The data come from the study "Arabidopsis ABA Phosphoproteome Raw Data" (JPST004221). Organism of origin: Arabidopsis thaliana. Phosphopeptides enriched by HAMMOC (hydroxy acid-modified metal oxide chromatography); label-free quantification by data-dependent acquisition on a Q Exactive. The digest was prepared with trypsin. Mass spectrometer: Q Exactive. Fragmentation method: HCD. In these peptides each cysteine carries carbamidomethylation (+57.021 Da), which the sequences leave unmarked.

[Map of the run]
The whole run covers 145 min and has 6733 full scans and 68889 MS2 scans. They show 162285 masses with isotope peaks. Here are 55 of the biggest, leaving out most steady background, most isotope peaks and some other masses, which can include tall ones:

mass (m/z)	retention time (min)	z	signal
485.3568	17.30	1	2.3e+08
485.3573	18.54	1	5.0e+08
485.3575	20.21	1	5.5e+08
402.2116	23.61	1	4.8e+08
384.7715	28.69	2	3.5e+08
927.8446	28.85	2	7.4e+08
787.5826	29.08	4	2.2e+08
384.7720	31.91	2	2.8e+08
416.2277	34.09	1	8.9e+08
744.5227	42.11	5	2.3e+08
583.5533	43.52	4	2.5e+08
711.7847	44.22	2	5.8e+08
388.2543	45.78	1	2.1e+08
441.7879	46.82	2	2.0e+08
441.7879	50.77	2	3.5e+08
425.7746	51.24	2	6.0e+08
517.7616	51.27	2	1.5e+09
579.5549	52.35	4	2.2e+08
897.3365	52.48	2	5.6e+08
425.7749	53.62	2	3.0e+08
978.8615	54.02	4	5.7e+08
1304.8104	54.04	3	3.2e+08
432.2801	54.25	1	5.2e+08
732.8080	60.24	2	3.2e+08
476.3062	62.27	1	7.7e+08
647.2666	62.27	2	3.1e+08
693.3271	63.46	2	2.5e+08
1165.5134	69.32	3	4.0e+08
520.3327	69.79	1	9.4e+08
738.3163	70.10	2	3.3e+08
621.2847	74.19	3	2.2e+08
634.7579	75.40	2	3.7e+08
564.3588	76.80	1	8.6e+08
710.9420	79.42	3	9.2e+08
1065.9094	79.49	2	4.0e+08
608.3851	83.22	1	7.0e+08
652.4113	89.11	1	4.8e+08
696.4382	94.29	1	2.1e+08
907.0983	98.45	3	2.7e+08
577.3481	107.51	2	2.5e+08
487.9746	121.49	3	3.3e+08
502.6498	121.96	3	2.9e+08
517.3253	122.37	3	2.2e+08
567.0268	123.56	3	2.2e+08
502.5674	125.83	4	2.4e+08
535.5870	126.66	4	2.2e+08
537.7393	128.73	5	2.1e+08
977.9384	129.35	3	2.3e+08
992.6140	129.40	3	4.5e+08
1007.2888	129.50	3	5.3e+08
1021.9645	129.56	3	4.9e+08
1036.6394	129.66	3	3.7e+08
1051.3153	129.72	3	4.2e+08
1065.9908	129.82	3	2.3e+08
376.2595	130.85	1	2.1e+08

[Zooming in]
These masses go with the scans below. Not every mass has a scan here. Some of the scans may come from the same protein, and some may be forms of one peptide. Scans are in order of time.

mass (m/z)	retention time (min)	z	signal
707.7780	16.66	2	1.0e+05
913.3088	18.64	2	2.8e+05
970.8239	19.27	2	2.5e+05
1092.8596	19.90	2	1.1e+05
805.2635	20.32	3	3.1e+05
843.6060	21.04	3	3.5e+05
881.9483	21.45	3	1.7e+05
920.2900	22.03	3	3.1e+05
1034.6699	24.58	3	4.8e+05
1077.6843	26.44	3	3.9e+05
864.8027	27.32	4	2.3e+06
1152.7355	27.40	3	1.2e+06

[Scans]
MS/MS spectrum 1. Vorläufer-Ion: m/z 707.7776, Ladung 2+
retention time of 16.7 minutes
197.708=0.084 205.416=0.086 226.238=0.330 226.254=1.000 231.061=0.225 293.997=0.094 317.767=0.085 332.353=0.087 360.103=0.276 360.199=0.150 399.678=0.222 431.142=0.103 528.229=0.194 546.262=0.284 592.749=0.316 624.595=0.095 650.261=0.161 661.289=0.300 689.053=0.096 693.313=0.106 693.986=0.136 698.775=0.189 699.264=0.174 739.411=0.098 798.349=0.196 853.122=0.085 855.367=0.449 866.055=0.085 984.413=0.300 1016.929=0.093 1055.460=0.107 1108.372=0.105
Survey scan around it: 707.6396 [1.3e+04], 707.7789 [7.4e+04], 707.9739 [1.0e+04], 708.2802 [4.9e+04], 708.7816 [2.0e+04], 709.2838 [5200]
Fragment annotation:
360.199: y4
546.262: y6
661.289: y7
798.349: y8
399.678: y8²⁺
855.367: y9
984.413: y10
528.229: y11²⁺
592.749: y12²⁺
650.261: y13²⁺
231.061: b2
360.103: b3
431.142: b4
1108.372: b11-H2O
698.775: precursor-H2O²⁺
699.264: precursor-NH3²⁺
Peptide matches: {"DDEAEGHDGEAGGR": "99%"}

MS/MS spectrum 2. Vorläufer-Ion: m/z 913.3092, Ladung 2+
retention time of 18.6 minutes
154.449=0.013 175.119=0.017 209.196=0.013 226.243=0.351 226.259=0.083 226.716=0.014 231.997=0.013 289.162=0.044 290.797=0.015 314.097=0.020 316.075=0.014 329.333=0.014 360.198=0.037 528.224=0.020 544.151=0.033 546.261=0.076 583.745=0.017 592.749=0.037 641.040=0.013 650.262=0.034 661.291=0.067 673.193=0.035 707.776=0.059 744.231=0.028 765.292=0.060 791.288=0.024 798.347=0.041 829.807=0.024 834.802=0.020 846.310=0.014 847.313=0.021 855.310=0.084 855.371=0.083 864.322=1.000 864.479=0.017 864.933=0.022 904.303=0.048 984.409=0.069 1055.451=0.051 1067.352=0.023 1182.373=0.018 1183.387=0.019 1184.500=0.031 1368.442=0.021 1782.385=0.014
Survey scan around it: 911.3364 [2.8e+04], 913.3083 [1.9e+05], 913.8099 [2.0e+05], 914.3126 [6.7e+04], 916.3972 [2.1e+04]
Against scan 1, the neutral mass is about 411.06 Da heavier. Recurring here: that scan's y6, y7, y8, y9, y10, y11²⁺, y12²⁺ and y13²⁺.
Fragment annotation:
175.119: y1
289.162: y3
360.198: y4
546.261: y6
661.291: y7
798.347: y8
855.371: y9
984.409: y10
1055.451: y11
528.224: y11²⁺
1184.500: y12
592.749: y12²⁺
650.262: y13²⁺
707.776: y14²⁺
765.292: y15²⁺
829.807: y16²⁺
583.745: y12-H2O²⁺
314.097: b3-H3PO4
544.151: b5-H3PO4
673.193: b6-H3PO4
744.231: b7-H3PO4
1067.352: b10-H3PO4
1182.373: b11-H3PO4
1368.442: b13-H3PO4
864.322: precursor-H3PO4²⁺
904.303: precursor-H2O²⁺
Peptide matches: {"S[Phospho]EDDDEAEGHDGEAGGR": "99%"}

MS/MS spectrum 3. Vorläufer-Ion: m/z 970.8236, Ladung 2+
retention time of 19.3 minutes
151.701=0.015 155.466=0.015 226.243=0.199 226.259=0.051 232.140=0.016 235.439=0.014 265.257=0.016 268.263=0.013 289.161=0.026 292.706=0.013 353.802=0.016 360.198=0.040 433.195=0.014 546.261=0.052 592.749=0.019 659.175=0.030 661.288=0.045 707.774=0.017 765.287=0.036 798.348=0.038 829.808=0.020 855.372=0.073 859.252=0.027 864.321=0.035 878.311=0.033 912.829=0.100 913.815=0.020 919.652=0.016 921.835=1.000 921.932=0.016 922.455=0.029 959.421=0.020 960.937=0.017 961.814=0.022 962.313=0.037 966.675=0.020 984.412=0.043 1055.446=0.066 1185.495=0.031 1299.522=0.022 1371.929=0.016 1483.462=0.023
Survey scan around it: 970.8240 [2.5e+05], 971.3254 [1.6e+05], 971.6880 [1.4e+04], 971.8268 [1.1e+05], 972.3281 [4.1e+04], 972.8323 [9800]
Relative to scan 2, this peptide measures about 115.03 Da heavier. The peaks in common include that scan's y8, y9, y10, y11, y12²⁺, y14²⁺, y15²⁺ and y16²⁺. Shifted by that mass: that scan's y12 to 1299.522 (y13 here).
Fragment annotation:
232.140: y2
289.161: y3
360.198: y4
546.261: y6
661.288: y7
798.348: y8
855.372: y9
984.412: y10
1055.446: y11
592.749: y12²⁺
1299.522: y13
707.774: y14²⁺
765.287: y15²⁺
829.808: y16²⁺
864.321: y17-H3PO4²⁺
659.175: b6-H3PO4
859.252: b8-H3PO4
1483.462: b14-H3PO4
921.835: precursor-H3PO4²⁺
961.814: precursor-H2O²⁺
962.313: precursor-NH3²⁺
Peptide matches: {"DS[Phospho]EDDDEAEGHDGEAGGR": "99%"}

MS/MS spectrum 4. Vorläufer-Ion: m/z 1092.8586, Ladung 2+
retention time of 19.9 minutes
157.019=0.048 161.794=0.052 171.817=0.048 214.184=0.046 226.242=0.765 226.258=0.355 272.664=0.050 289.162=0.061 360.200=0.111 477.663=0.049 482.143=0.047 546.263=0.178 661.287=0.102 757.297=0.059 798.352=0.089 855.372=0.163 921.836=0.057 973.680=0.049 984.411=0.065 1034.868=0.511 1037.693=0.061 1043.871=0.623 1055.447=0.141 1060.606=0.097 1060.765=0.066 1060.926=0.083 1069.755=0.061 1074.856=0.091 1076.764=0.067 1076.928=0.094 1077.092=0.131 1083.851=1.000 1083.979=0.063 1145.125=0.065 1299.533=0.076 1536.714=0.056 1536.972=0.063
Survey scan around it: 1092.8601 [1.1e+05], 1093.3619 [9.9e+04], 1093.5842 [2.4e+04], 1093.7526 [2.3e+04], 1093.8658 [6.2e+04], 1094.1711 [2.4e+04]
Relative to scan 3, the neutral mass is about 244.07 Da heavier. The peaks in common include scan 3's y4, y6, y7, y8, y9, y10, y11 and y13.
Fragment annotation:
289.162: y3
360.200: y4
546.263: y6
661.287: y7
798.352: y8
855.372: y9
984.411: y10
1055.447: y11
1299.533: y13
921.836: y18-H3PO4²⁺
1043.871: precursor-H3PO4²⁺
1083.851: precursor-H2O²⁺
Peptide matches: {"EDDS[Phospho]EDDDEAEGHDGEAGGR": "99%"}

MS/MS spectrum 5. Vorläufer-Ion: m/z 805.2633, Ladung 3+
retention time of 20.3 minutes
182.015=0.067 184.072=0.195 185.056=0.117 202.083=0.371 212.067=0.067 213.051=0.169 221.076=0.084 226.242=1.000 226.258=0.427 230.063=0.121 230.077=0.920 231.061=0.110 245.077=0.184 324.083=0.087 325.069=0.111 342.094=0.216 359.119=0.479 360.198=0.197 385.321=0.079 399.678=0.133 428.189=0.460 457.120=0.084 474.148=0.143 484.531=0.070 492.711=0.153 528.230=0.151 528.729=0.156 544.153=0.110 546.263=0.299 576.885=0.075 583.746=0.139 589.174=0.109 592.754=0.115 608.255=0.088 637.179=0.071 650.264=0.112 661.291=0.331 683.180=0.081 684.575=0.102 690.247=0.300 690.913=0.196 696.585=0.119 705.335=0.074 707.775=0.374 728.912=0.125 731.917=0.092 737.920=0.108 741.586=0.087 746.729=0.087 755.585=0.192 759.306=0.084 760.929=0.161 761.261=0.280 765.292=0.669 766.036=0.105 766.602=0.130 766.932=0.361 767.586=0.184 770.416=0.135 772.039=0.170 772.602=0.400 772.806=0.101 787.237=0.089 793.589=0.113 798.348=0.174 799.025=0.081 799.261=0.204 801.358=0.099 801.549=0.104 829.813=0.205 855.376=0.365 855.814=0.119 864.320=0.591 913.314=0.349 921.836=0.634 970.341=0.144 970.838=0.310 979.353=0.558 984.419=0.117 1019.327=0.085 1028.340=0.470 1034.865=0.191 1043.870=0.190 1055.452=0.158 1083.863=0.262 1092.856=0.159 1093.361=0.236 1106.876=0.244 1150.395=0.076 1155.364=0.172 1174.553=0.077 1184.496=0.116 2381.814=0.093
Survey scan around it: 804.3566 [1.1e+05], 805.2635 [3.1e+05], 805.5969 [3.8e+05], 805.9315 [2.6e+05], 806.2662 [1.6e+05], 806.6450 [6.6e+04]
Compared with scan 4, the neutral mass is about 229.07 Da heavier. The peaks in common include that scan's y4, y6, y7, y8, y9, y10 and y11.
Fragment annotation:
360.198: y4
546.263: y6
661.291: y7
798.348: y8
399.678: y8²⁺
855.376: y9
428.189: y9²⁺
984.419: y10
492.711: y10²⁺
1055.452: y11
528.230: y11²⁺
1184.496: y12
592.754: y12²⁺
650.264: y13²⁺
707.775: y14²⁺
765.292: y15²⁺
829.813: y16²⁺
913.314: y17²⁺
970.838: y18²⁺
1028.340: y19²⁺
1092.856: y20²⁺
728.912: y20³⁺
230.077: b2
359.119: b3
474.148: b4
589.174: b5
583.746: y12-H2O²⁺
864.320: y17-H3PO4²⁺
921.836: y18-H3PO4²⁺
979.353: y19-H3PO4²⁺
1019.327: y19-H2O²⁺
1043.870: y20-H3PO4²⁺
1083.863: y20-H2O²⁺
212.067: b2-H2O
213.051: b2-NH3
342.094: b3-NH3
457.120: b4-NH3
787.237: b7-H3PO4
202.083: a2
772.602: precursor-H3PO4³⁺
799.261: precursor-H2O³⁺
231.061: DD internal
245.077: DE internal
528.729: y11²⁺ iso1
1093.361: y20²⁺ iso1
Peptide matches: {"NDEDDS[Phospho]EDDDEAEGHDGEAGGR": "99%"}

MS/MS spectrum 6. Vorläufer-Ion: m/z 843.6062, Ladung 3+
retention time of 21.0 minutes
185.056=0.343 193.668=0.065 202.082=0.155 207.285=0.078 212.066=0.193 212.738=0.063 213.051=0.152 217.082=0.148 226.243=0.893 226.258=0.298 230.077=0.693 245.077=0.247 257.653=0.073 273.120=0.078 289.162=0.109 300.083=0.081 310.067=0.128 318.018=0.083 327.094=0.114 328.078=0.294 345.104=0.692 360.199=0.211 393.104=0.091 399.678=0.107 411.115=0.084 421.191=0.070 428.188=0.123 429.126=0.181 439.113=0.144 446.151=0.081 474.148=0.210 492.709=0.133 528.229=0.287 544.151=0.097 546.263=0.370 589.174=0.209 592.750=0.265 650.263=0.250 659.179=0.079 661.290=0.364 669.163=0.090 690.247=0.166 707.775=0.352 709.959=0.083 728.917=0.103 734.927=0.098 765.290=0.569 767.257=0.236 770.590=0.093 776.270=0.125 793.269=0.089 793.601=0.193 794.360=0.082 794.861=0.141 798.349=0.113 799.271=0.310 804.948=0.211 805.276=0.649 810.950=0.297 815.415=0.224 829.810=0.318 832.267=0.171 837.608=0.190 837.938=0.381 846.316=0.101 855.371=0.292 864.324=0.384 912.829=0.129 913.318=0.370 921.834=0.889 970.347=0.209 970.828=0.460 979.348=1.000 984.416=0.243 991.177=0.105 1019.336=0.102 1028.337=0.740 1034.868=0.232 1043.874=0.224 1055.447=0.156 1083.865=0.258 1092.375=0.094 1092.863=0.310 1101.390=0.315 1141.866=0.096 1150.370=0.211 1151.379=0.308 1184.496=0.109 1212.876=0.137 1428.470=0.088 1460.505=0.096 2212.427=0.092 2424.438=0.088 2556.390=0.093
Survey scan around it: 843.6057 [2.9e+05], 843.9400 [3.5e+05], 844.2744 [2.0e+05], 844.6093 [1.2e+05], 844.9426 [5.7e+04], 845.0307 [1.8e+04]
Relative to scan 5, this peptide measures about 115.03 Da heavier. Recurring here: that scan's y13²⁺, y14²⁺, y15²⁺, y16²⁺, y17²⁺, y18²⁺, y19²⁺ and y20²⁺. Moved by the same mass: that scan's b2 to 345.104 (b3 here), b3 to 474.148 (b4 here), b4 to 589.174 (b5 here).
Fragment annotation:
289.162: y3
360.199: y4
546.263: y6
661.290: y7
798.349: y8
399.678: y8²⁺
855.371: y9
428.188: y9²⁺
984.416: y10
492.709: y10²⁺
1055.447: y11
528.229: y11²⁺
1184.496: y12
592.750: y12²⁺
650.263: y13²⁺
707.775: y14²⁺
765.290: y15²⁺
829.810: y16²⁺
913.318: y17²⁺
970.828: y18²⁺
1028.337: y19²⁺
1092.863: y20²⁺
1150.370: y21²⁺
230.077: b2
345.104: b3
474.148: b4
589.174: b5
864.324: y17-H3PO4²⁺
921.834: y18-H3PO4²⁺
979.348: y19-H3PO4²⁺
1019.336: y19-H2O²⁺
1043.874: y20-H3PO4²⁺
1101.390: y21-H3PO4²⁺
1141.866: y21-NH3²⁺
212.066: b2-H2O
213.051: b2-NH3
327.094: b3-H2O
328.078: b3-NH3
202.082: a2
446.151: a4
810.950: precursor-H3PO4³⁺
837.608: precursor-H2O³⁺
837.938: precursor-NH3³⁺
217.082: DE-CO internal
245.077: DE internal
Peptide matches: {"DNDEDDS[Phospho]EDDDEAEGHDGEAGGR": "99%"}

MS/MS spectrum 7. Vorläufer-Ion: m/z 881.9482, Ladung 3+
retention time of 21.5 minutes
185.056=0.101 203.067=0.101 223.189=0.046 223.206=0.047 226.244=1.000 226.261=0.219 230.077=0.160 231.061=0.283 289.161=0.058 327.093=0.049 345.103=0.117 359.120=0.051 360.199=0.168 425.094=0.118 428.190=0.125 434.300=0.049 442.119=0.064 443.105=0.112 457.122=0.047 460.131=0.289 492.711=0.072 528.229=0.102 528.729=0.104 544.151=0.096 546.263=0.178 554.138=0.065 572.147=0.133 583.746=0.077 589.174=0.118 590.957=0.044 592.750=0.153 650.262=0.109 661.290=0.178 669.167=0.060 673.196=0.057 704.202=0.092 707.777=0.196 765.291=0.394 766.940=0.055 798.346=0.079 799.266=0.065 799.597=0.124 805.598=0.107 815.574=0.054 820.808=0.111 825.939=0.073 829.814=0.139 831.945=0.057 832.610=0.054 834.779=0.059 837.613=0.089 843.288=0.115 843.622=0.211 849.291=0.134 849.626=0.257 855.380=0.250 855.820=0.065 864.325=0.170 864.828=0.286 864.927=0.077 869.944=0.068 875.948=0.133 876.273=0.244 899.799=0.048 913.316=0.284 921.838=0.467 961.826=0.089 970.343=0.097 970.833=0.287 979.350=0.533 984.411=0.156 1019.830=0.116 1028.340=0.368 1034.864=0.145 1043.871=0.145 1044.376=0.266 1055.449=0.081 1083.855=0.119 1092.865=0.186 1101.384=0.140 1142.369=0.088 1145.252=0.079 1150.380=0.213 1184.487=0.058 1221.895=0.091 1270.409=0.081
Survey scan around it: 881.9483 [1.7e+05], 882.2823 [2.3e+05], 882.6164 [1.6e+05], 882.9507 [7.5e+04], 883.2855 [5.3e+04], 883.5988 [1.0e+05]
Relative to scan 6, this peptide measures about 115.03 Da heavier. The peaks in common include that scan's y14²⁺, y15²⁺, y16²⁺, y17²⁺, y18²⁺, y19²⁺, y20²⁺ and y21²⁺. Moved by the same mass: scan 6's b2 to 345.103 (b3 here), b3 to 460.131 (b4 here), b4 to 589.174 (b5 here), b5 to 704.202 (b6 here).
Fragment annotation:
289.161: y3
360.199: y4
546.263: y6
661.290: y7
798.346: y8
855.380: y9
428.190: y9²⁺
984.411: y10
492.711: y10²⁺
1055.449: y11
528.229: y11²⁺
1184.487: y12
592.750: y12²⁺
650.262: y13²⁺
707.777: y14²⁺
765.291: y15²⁺
829.814: y16²⁺
913.316: y17²⁺
970.833: y18²⁺
1028.340: y19²⁺
1092.865: y20²⁺
1150.380: y21²⁺
231.061: b2
345.103: b3
460.131: b4
589.174: b5
704.202: b6
583.746: y12-H2O²⁺
820.808: y16-H2O²⁺
864.325: y17-H3PO4²⁺
921.838: y18-H3PO4²⁺
961.826: y18-H2O²⁺
979.350: y19-H3PO4²⁺
1019.830: y19-NH3²⁺
1043.871: y20-H3PO4²⁺
1083.855: y20-H2O²⁺
1101.384: y21-H3PO4²⁺
327.093: b3-H2O
442.119: b4-H2O
443.105: b4-NH3
572.147: b5-NH3
203.067: a2
849.291: precursor-H3PO4³⁺
875.948: precursor-H2O³⁺
876.273: precursor-NH3³⁺
230.077: DN internal
359.120: NDE internal
528.729: y11²⁺ iso1
849.626: precursor-H3PO4³⁺ iso1
864.828: y17-H3PO4²⁺ iso1
1044.376: y20-H3PO4²⁺ iso1
Peptide matches: {"DDNDEDDS[Phospho]EDDDEAEGHDGEAGGR": "99%"}

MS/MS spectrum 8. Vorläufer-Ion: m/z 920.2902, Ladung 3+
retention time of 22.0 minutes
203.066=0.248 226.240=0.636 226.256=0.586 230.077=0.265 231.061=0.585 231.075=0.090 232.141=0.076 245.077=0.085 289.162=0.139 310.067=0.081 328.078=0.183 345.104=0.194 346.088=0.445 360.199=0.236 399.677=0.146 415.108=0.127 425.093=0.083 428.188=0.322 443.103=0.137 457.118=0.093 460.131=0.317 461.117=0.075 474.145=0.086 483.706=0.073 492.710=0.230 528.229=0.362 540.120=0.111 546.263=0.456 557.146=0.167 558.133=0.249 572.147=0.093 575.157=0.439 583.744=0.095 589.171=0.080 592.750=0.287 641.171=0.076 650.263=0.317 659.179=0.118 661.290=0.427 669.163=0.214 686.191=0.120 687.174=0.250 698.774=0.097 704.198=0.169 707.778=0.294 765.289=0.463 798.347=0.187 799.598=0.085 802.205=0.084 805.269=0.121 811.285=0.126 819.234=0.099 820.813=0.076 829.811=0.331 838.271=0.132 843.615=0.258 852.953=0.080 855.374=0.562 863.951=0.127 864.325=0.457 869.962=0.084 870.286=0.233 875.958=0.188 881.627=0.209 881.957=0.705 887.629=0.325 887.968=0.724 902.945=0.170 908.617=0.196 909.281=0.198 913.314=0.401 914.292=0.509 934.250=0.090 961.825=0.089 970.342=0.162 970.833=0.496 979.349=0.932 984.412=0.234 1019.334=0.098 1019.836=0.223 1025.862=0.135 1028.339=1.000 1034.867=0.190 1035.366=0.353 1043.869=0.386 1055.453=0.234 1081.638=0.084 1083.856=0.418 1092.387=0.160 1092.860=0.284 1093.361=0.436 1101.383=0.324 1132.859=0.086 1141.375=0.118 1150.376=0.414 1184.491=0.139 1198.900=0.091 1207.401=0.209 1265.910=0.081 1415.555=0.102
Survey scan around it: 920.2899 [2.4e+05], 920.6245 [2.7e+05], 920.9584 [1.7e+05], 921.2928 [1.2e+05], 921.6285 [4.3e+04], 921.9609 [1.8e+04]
Relative to scan 7, this peptide measures about 115.03 Da heavier. Shared peaks include scan 7's y14²⁺, y15²⁺, y16²⁺, y17²⁺, y18²⁺, y19²⁺, y20²⁺ and y21²⁺. Moved by the same mass: scan 7's b3 to 460.131 (b4 here), b4 to 575.157 (b5 here), b5 to 704.198 (b6 here), b6 to 819.234 (b7 here).
Fragment annotation:
232.141: y2
289.162: y3
360.199: y4
546.263: y6
661.290: y7
798.347: y8
399.677: y8²⁺
855.374: y9
428.188: y9²⁺
984.412: y10
492.710: y10²⁺
1055.453: y11
528.229: y11²⁺
1184.491: y12
592.750: y12²⁺
650.263: y13²⁺
707.778: y14²⁺
765.289: y15²⁺
829.811: y16²⁺
913.314: y17²⁺
970.833: y18²⁺
1028.339: y19²⁺
1092.860: y20²⁺
1150.376: y21²⁺
1207.401: y22²⁺
805.269: y22³⁺
231.061: b2
346.088: b3
460.131: b4
575.157: b5
704.198: b6
819.234: b7
934.250: b8
483.706: y10-H2O²⁺
583.744: y12-H2O²⁺
698.774: y14-H2O²⁺
820.813: y16-H2O²⁺
864.325: y17-H3PO4²⁺
961.825: y18-H2O²⁺
979.349: y19-H3PO4²⁺
1019.334: y19-H2O²⁺
1043.869: y20-H3PO4²⁺
1083.856: y20-H2O²⁺
1101.383: y21-H3PO4²⁺
1141.375: y21-H2O²⁺
328.078: b3-H2O
443.103: b4-NH3
557.146: b5-H2O
558.133: b5-NH3
686.191: b6-H2O
687.174: b6-NH3
802.205: b7-NH3
203.066: a2
887.629: precursor-H3PO4³⁺
914.292: precursor-H2O³⁺
230.077: DN internal
245.077: DE internal
345.104: DDN internal
474.145: DNDE internal
887.968: precursor-H3PO4³⁺ iso1
1019.836: y19-H2O²⁺ iso1
1093.361: y20²⁺ iso1
Peptide matches: {"DDDNDEDDS[Phospho]EDDDEAEGHDGEAGGR": "99%"}

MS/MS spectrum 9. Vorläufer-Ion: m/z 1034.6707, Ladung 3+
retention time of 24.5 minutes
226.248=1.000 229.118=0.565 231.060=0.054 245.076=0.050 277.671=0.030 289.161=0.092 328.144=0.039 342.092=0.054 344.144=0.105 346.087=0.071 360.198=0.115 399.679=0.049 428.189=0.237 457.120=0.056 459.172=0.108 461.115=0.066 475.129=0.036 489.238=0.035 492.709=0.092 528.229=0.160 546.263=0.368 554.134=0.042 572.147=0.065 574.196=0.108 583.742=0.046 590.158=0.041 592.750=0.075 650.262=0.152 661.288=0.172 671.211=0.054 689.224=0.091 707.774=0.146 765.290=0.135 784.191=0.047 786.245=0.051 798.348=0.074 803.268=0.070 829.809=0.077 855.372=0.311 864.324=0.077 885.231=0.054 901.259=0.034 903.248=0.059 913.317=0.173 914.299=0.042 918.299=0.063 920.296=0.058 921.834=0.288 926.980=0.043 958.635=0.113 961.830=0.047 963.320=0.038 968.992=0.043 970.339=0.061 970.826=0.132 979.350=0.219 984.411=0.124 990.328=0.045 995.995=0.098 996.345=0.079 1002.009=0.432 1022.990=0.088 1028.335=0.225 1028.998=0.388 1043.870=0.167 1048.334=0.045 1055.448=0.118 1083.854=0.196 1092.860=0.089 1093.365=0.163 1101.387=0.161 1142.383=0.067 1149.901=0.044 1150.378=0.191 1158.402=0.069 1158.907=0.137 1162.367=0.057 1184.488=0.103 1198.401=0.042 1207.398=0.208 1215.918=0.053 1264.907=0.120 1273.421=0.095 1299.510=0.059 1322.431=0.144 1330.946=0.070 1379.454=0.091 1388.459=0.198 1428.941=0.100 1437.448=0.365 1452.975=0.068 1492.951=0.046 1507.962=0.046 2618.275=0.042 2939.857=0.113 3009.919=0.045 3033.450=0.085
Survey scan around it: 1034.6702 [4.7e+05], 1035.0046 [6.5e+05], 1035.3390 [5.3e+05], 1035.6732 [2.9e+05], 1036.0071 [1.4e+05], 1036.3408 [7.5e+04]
Relative to scan 8, the neutral mass is about 343.14 Da heavier. Shared peaks include that scan's y15²⁺, y16²⁺, y17²⁺, y18²⁺, y19²⁺, y20²⁺, y21²⁺ and y22²⁺. Moved by the same mass: that scan's b2 to 574.196 (b5 here), b3 to 689.224 (b6 here), b4 to 803.268 (b7 here), b5 to 918.299 (b8 here), b7 to 1162.367 (b10 here).
Fragment annotation:
289.161: y3
360.198: y4
489.238: y5
546.263: y6
661.288: y7
798.348: y8
399.679: y8²⁺
855.372: y9
428.189: y9²⁺
984.411: y10
492.709: y10²⁺
1055.448: y11
528.229: y11²⁺
1184.488: y12
592.750: y12²⁺
1299.510: y13
650.262: y13²⁺
707.774: y14²⁺
765.290: y15²⁺
829.809: y16²⁺
913.317: y17²⁺
970.826: y18²⁺
1028.335: y19²⁺
1092.860: y20²⁺
1150.378: y21²⁺
1207.398: y22²⁺
1264.907: y23²⁺
1322.431: y24²⁺
920.296: y25³⁺
1437.448: y26²⁺
958.635: y26³⁺
229.118: b2
344.144: b3
459.172: b4
574.196: b5
689.224: b6
803.268: b7
918.299: b8
1162.367: b10
583.742: y12-H2O²⁺
864.324: y17-H3PO4²⁺
921.834: y18-H3PO4²⁺
961.830: y18-H2O²⁺
979.350: y19-H3PO4²⁺
1043.870: y20-H3PO4²⁺
1083.854: y20-H2O²⁺
1101.387: y21-H3PO4²⁺
1158.402: y22-H3PO4²⁺
1198.401: y22-H2O²⁺
1215.918: y23-H3PO4²⁺
1273.421: y24-H3PO4²⁺
1330.946: y25-H3PO4²⁺
1388.459: y26-H3PO4²⁺
1428.941: y26-NH3²⁺
1452.975: y27-H3PO4²⁺
1492.951: y27-H2O²⁺
671.211: b6-H2O
786.245: b7-NH3
901.259: b8-NH3
1002.009: precursor-H3PO4³⁺
1028.998: precursor-NH3³⁺
231.060: DD internal
245.076: ED internal
346.087: DDD internal
461.115: DDDD internal
475.129: EDDD internal
1093.365: y20²⁺ iso1
1158.907: y22-H3PO4²⁺ iso1
Peptide matches: {"VEDDDDNDEDDS[Phospho]EDDDEAEGHDGEAGGR": "99%"}

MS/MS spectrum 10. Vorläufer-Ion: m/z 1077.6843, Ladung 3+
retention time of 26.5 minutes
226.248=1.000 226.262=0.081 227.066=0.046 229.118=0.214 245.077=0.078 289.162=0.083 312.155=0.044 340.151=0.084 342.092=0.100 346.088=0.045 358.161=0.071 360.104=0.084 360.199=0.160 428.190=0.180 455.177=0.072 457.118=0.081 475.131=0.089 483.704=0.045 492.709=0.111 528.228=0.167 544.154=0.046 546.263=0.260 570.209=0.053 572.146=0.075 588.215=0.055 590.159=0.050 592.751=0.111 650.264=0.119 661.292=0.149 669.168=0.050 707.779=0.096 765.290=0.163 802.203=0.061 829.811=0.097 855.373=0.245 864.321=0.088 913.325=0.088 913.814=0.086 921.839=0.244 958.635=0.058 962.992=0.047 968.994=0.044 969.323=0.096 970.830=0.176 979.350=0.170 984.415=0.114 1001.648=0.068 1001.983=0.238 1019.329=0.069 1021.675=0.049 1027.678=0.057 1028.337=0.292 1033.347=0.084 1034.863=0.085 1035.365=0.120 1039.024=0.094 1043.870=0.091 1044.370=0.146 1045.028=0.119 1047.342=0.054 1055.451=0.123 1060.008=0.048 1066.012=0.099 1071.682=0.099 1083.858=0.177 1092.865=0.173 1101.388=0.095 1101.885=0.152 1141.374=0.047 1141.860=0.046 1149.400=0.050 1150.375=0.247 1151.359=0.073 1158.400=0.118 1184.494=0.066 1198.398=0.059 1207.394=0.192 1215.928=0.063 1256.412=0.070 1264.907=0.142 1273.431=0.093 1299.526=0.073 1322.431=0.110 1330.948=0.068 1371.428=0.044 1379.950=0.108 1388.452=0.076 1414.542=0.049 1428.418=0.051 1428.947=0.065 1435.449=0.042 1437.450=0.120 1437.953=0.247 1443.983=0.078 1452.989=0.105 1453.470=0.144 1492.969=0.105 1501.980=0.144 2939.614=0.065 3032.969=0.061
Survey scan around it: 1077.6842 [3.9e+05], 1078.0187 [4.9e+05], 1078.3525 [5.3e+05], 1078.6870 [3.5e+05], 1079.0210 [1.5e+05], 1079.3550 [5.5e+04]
Against scan 9, this peptide measures about 129.04 Da heavier. Shared peaks include that scan's y19²⁺, y20²⁺, y21²⁺, y22²⁺, y23²⁺, y24²⁺, y26²⁺ and y26³⁺. Moved by the same mass: scan 9's b2 to 358.161 (b3 here), b4 to 588.215 (b5 here), b8 to 1047.342 (b9 here).
Fragment annotation:
289.162: y3
360.199: y4
546.263: y6
661.292: y7
855.373: y9
428.190: y9²⁺
984.415: y10
492.709: y10²⁺
1055.451: y11
528.228: y11²⁺
1184.494: y12
592.751: y12²⁺
1299.526: y13
650.264: y13²⁺
1414.542: y14
707.779: y14²⁺
765.290: y15²⁺
829.811: y16²⁺
913.325: y17²⁺
970.830: y18²⁺
1028.337: y19²⁺
1092.865: y20²⁺
1150.375: y21²⁺
1207.394: y22²⁺
1264.907: y23²⁺
1322.431: y24²⁺
1379.950: y25²⁺
1437.450: y26²⁺
958.635: y26³⁺
1501.980: y27²⁺
1001.648: y27³⁺
229.118: b2
358.161: b3
588.215: b5
1047.342: b9
483.704: y10-H2O²⁺
864.321: y17-H3PO4²⁺
921.839: y18-H3PO4²⁺
979.350: y19-H3PO4²⁺
1019.329: y19-H2O²⁺
1043.870: y20-H3PO4²⁺
1083.858: y20-H2O²⁺
1101.388: y21-H3PO4²⁺
1141.374: y21-H2O²⁺
1141.860: y21-NH3²⁺
1158.400: y22-H3PO4²⁺
1198.398: y22-H2O²⁺
1215.928: y23-H3PO4²⁺
1256.412: y23-NH3²⁺
1273.431: y24-H3PO4²⁺
1330.948: y25-H3PO4²⁺
1371.428: y25-NH3²⁺
1428.947: y26-NH3²⁺
1452.989: y27-H3PO4²⁺
1492.969: y27-H2O²⁺
340.151: b3-H2O
455.177: b4-H2O
570.209: b5-H2O
1045.028: precursor-H3PO4³⁺
1071.682: precursor-H2O³⁺
227.066: ED-H2O internal
245.077: ED internal
342.092: EDD-H2O internal
346.088: DDD internal
360.104: EDD internal
475.131: EDDD internal
1044.370: y20-H3PO4²⁺ iso1
1101.885: y21-H3PO4²⁺ iso1
1437.953: y26²⁺ iso1
Peptide matches: {"EVEDDDDNDEDDS[Phospho]EDDDEAEGHDGEAGGR": "99%"}

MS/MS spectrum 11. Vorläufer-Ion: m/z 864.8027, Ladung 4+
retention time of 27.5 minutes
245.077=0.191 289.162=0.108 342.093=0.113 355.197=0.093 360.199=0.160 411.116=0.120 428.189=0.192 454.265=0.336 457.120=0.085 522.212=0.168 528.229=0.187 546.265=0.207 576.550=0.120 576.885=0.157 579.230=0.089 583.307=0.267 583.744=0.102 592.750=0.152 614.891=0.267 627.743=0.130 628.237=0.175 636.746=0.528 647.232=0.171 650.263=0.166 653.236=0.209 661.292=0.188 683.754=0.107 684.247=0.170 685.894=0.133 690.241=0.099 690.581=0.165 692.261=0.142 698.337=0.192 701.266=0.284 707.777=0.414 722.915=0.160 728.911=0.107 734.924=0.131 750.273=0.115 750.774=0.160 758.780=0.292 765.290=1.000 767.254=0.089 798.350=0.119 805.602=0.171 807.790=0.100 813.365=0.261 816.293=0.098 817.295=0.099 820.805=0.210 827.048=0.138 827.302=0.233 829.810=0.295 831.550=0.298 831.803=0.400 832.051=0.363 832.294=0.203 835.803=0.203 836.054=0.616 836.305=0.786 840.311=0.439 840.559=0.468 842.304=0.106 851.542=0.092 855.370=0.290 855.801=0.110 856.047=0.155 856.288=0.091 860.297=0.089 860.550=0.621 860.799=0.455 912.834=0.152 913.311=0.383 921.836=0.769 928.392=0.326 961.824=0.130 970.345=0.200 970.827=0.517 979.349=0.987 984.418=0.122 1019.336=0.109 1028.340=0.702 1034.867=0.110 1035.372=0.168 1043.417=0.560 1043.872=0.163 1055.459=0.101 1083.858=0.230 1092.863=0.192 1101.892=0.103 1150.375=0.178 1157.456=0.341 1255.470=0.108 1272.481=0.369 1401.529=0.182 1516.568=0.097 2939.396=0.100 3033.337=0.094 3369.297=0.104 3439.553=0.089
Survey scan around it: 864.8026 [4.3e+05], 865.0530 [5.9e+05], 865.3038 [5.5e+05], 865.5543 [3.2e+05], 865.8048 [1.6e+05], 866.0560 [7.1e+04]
Relative to scan 10, the neutral mass is about 225.15 Da heavier. Shared peaks include scan 10's y14²⁺, y15²⁺, y16²⁺, y17²⁺, y18²⁺, y19²⁺, y20²⁺ and y21²⁺. Moved by the same mass: that scan's b2 to 454.265 (b4 here), b3 to 583.307 (b5 here), b5 to 813.365 (b7 here), b9 to 1272.481 (b11 here).
Fragment annotation:
289.162: y3
360.199: y4
546.265: y6
661.292: y7
798.350: y8
855.370: y9
428.189: y9²⁺
984.418: y10
1055.459: y11
528.229: y11²⁺
592.750: y12²⁺
650.263: y13²⁺
707.777: y14²⁺
765.290: y15²⁺
829.810: y16²⁺
913.311: y17²⁺
970.827: y18²⁺
1028.340: y19²⁺
685.894: y19³⁺
1092.863: y20²⁺
728.911: y20³⁺
1150.375: y21²⁺
767.254: y21³⁺
355.197: b3
454.265: b4
583.307: b5
698.337: b6
813.365: b7
928.392: b8
1043.417: b9
522.212: b9²⁺
1157.456: b10
579.230: b10²⁺
1272.481: b11
636.746: b11²⁺
1401.529: b12
701.266: b12²⁺
1516.568: b13
758.780: b13²⁺
816.293: b14²⁺
583.744: y12-H2O²⁺
820.805: y16-H2O²⁺
921.836: y18-H3PO4²⁺
961.824: y18-H2O²⁺
979.349: y19-H3PO4²⁺
1019.336: y19-H2O²⁺
1043.872: y20-H3PO4²⁺
1083.858: y20-H2O²⁺
1255.470: b11-NH3
627.743: b11-H2O²⁺
628.237: b11-NH3²⁺
692.261: b12-H2O²⁺
750.273: b13-NH3²⁺
807.790: b14-NH3²⁺
840.311: precursor-H3PO4⁴⁺
860.297: precursor-H2O⁴⁺
860.550: precursor-NH3⁴⁺
245.077: ED internal
750.774: b13-NH3²⁺ iso1
840.559: precursor-H3PO4⁴⁺ iso1
860.799: precursor-NH3⁴⁺ iso1
Peptide matches: {"KPEVEDDDDNDEDDS[Phospho]EDDDEAEGHDGEAGGR": "90%", "PKEVEDDDDNDEDDS[Phospho]EDDDEAEGHDGEAGGR": "10%"}

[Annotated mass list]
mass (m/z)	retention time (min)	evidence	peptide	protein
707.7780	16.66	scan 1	DDEAEGHDGEAGGR	At5g13850
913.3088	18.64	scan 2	S[Phospho]EDDDEAEGHDGEAGGR	At5g13850
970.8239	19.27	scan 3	DS[Phospho]EDDDEAEGHDGEAGGR	At5g13850
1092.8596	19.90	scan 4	EDDS[Phospho]EDDDEAEGHDGEAGGR	At5g13850
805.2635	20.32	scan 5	NDEDDS[Phospho]EDDDEAEGHDGEAGGR	At5g13850
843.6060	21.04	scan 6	DNDEDDS[Phospho]EDDDEAEGHDGEAGGR	At5g13850
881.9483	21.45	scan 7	DDNDEDDS[Phospho]EDDDEAEGHDGEAGGR	At5g13850
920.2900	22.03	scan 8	DDDNDEDDS[Phospho]EDDDEAEGHDGEAGGR	At5g13850
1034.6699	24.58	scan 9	VEDDDDNDEDDS[Phospho]EDDDEAEGHDGEAGGR	At5g13850
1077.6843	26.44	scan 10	EVEDDDDNDEDDS[Phospho]EDDDEAEGHDGEAGGR	At5g13850
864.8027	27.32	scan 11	KPEVEDDDDNDEDDS[Phospho]EDDDEAEGHDGEAGGR	At5g13850
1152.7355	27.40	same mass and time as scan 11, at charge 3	KPEVEDDDDNDEDDS[Phospho]EDDDEAEGHDGEAGGR	At5g13850

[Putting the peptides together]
- Scans 1, 2, 3, 4, 5, 6, 7, 8, 9, 10 and 11: 11 peptides of Nascent polypeptide-associated complex subunit alpha-like protein 3 (At5g13850, Q6ICZ8). These scans cover residues 22-52 of its 204 residues.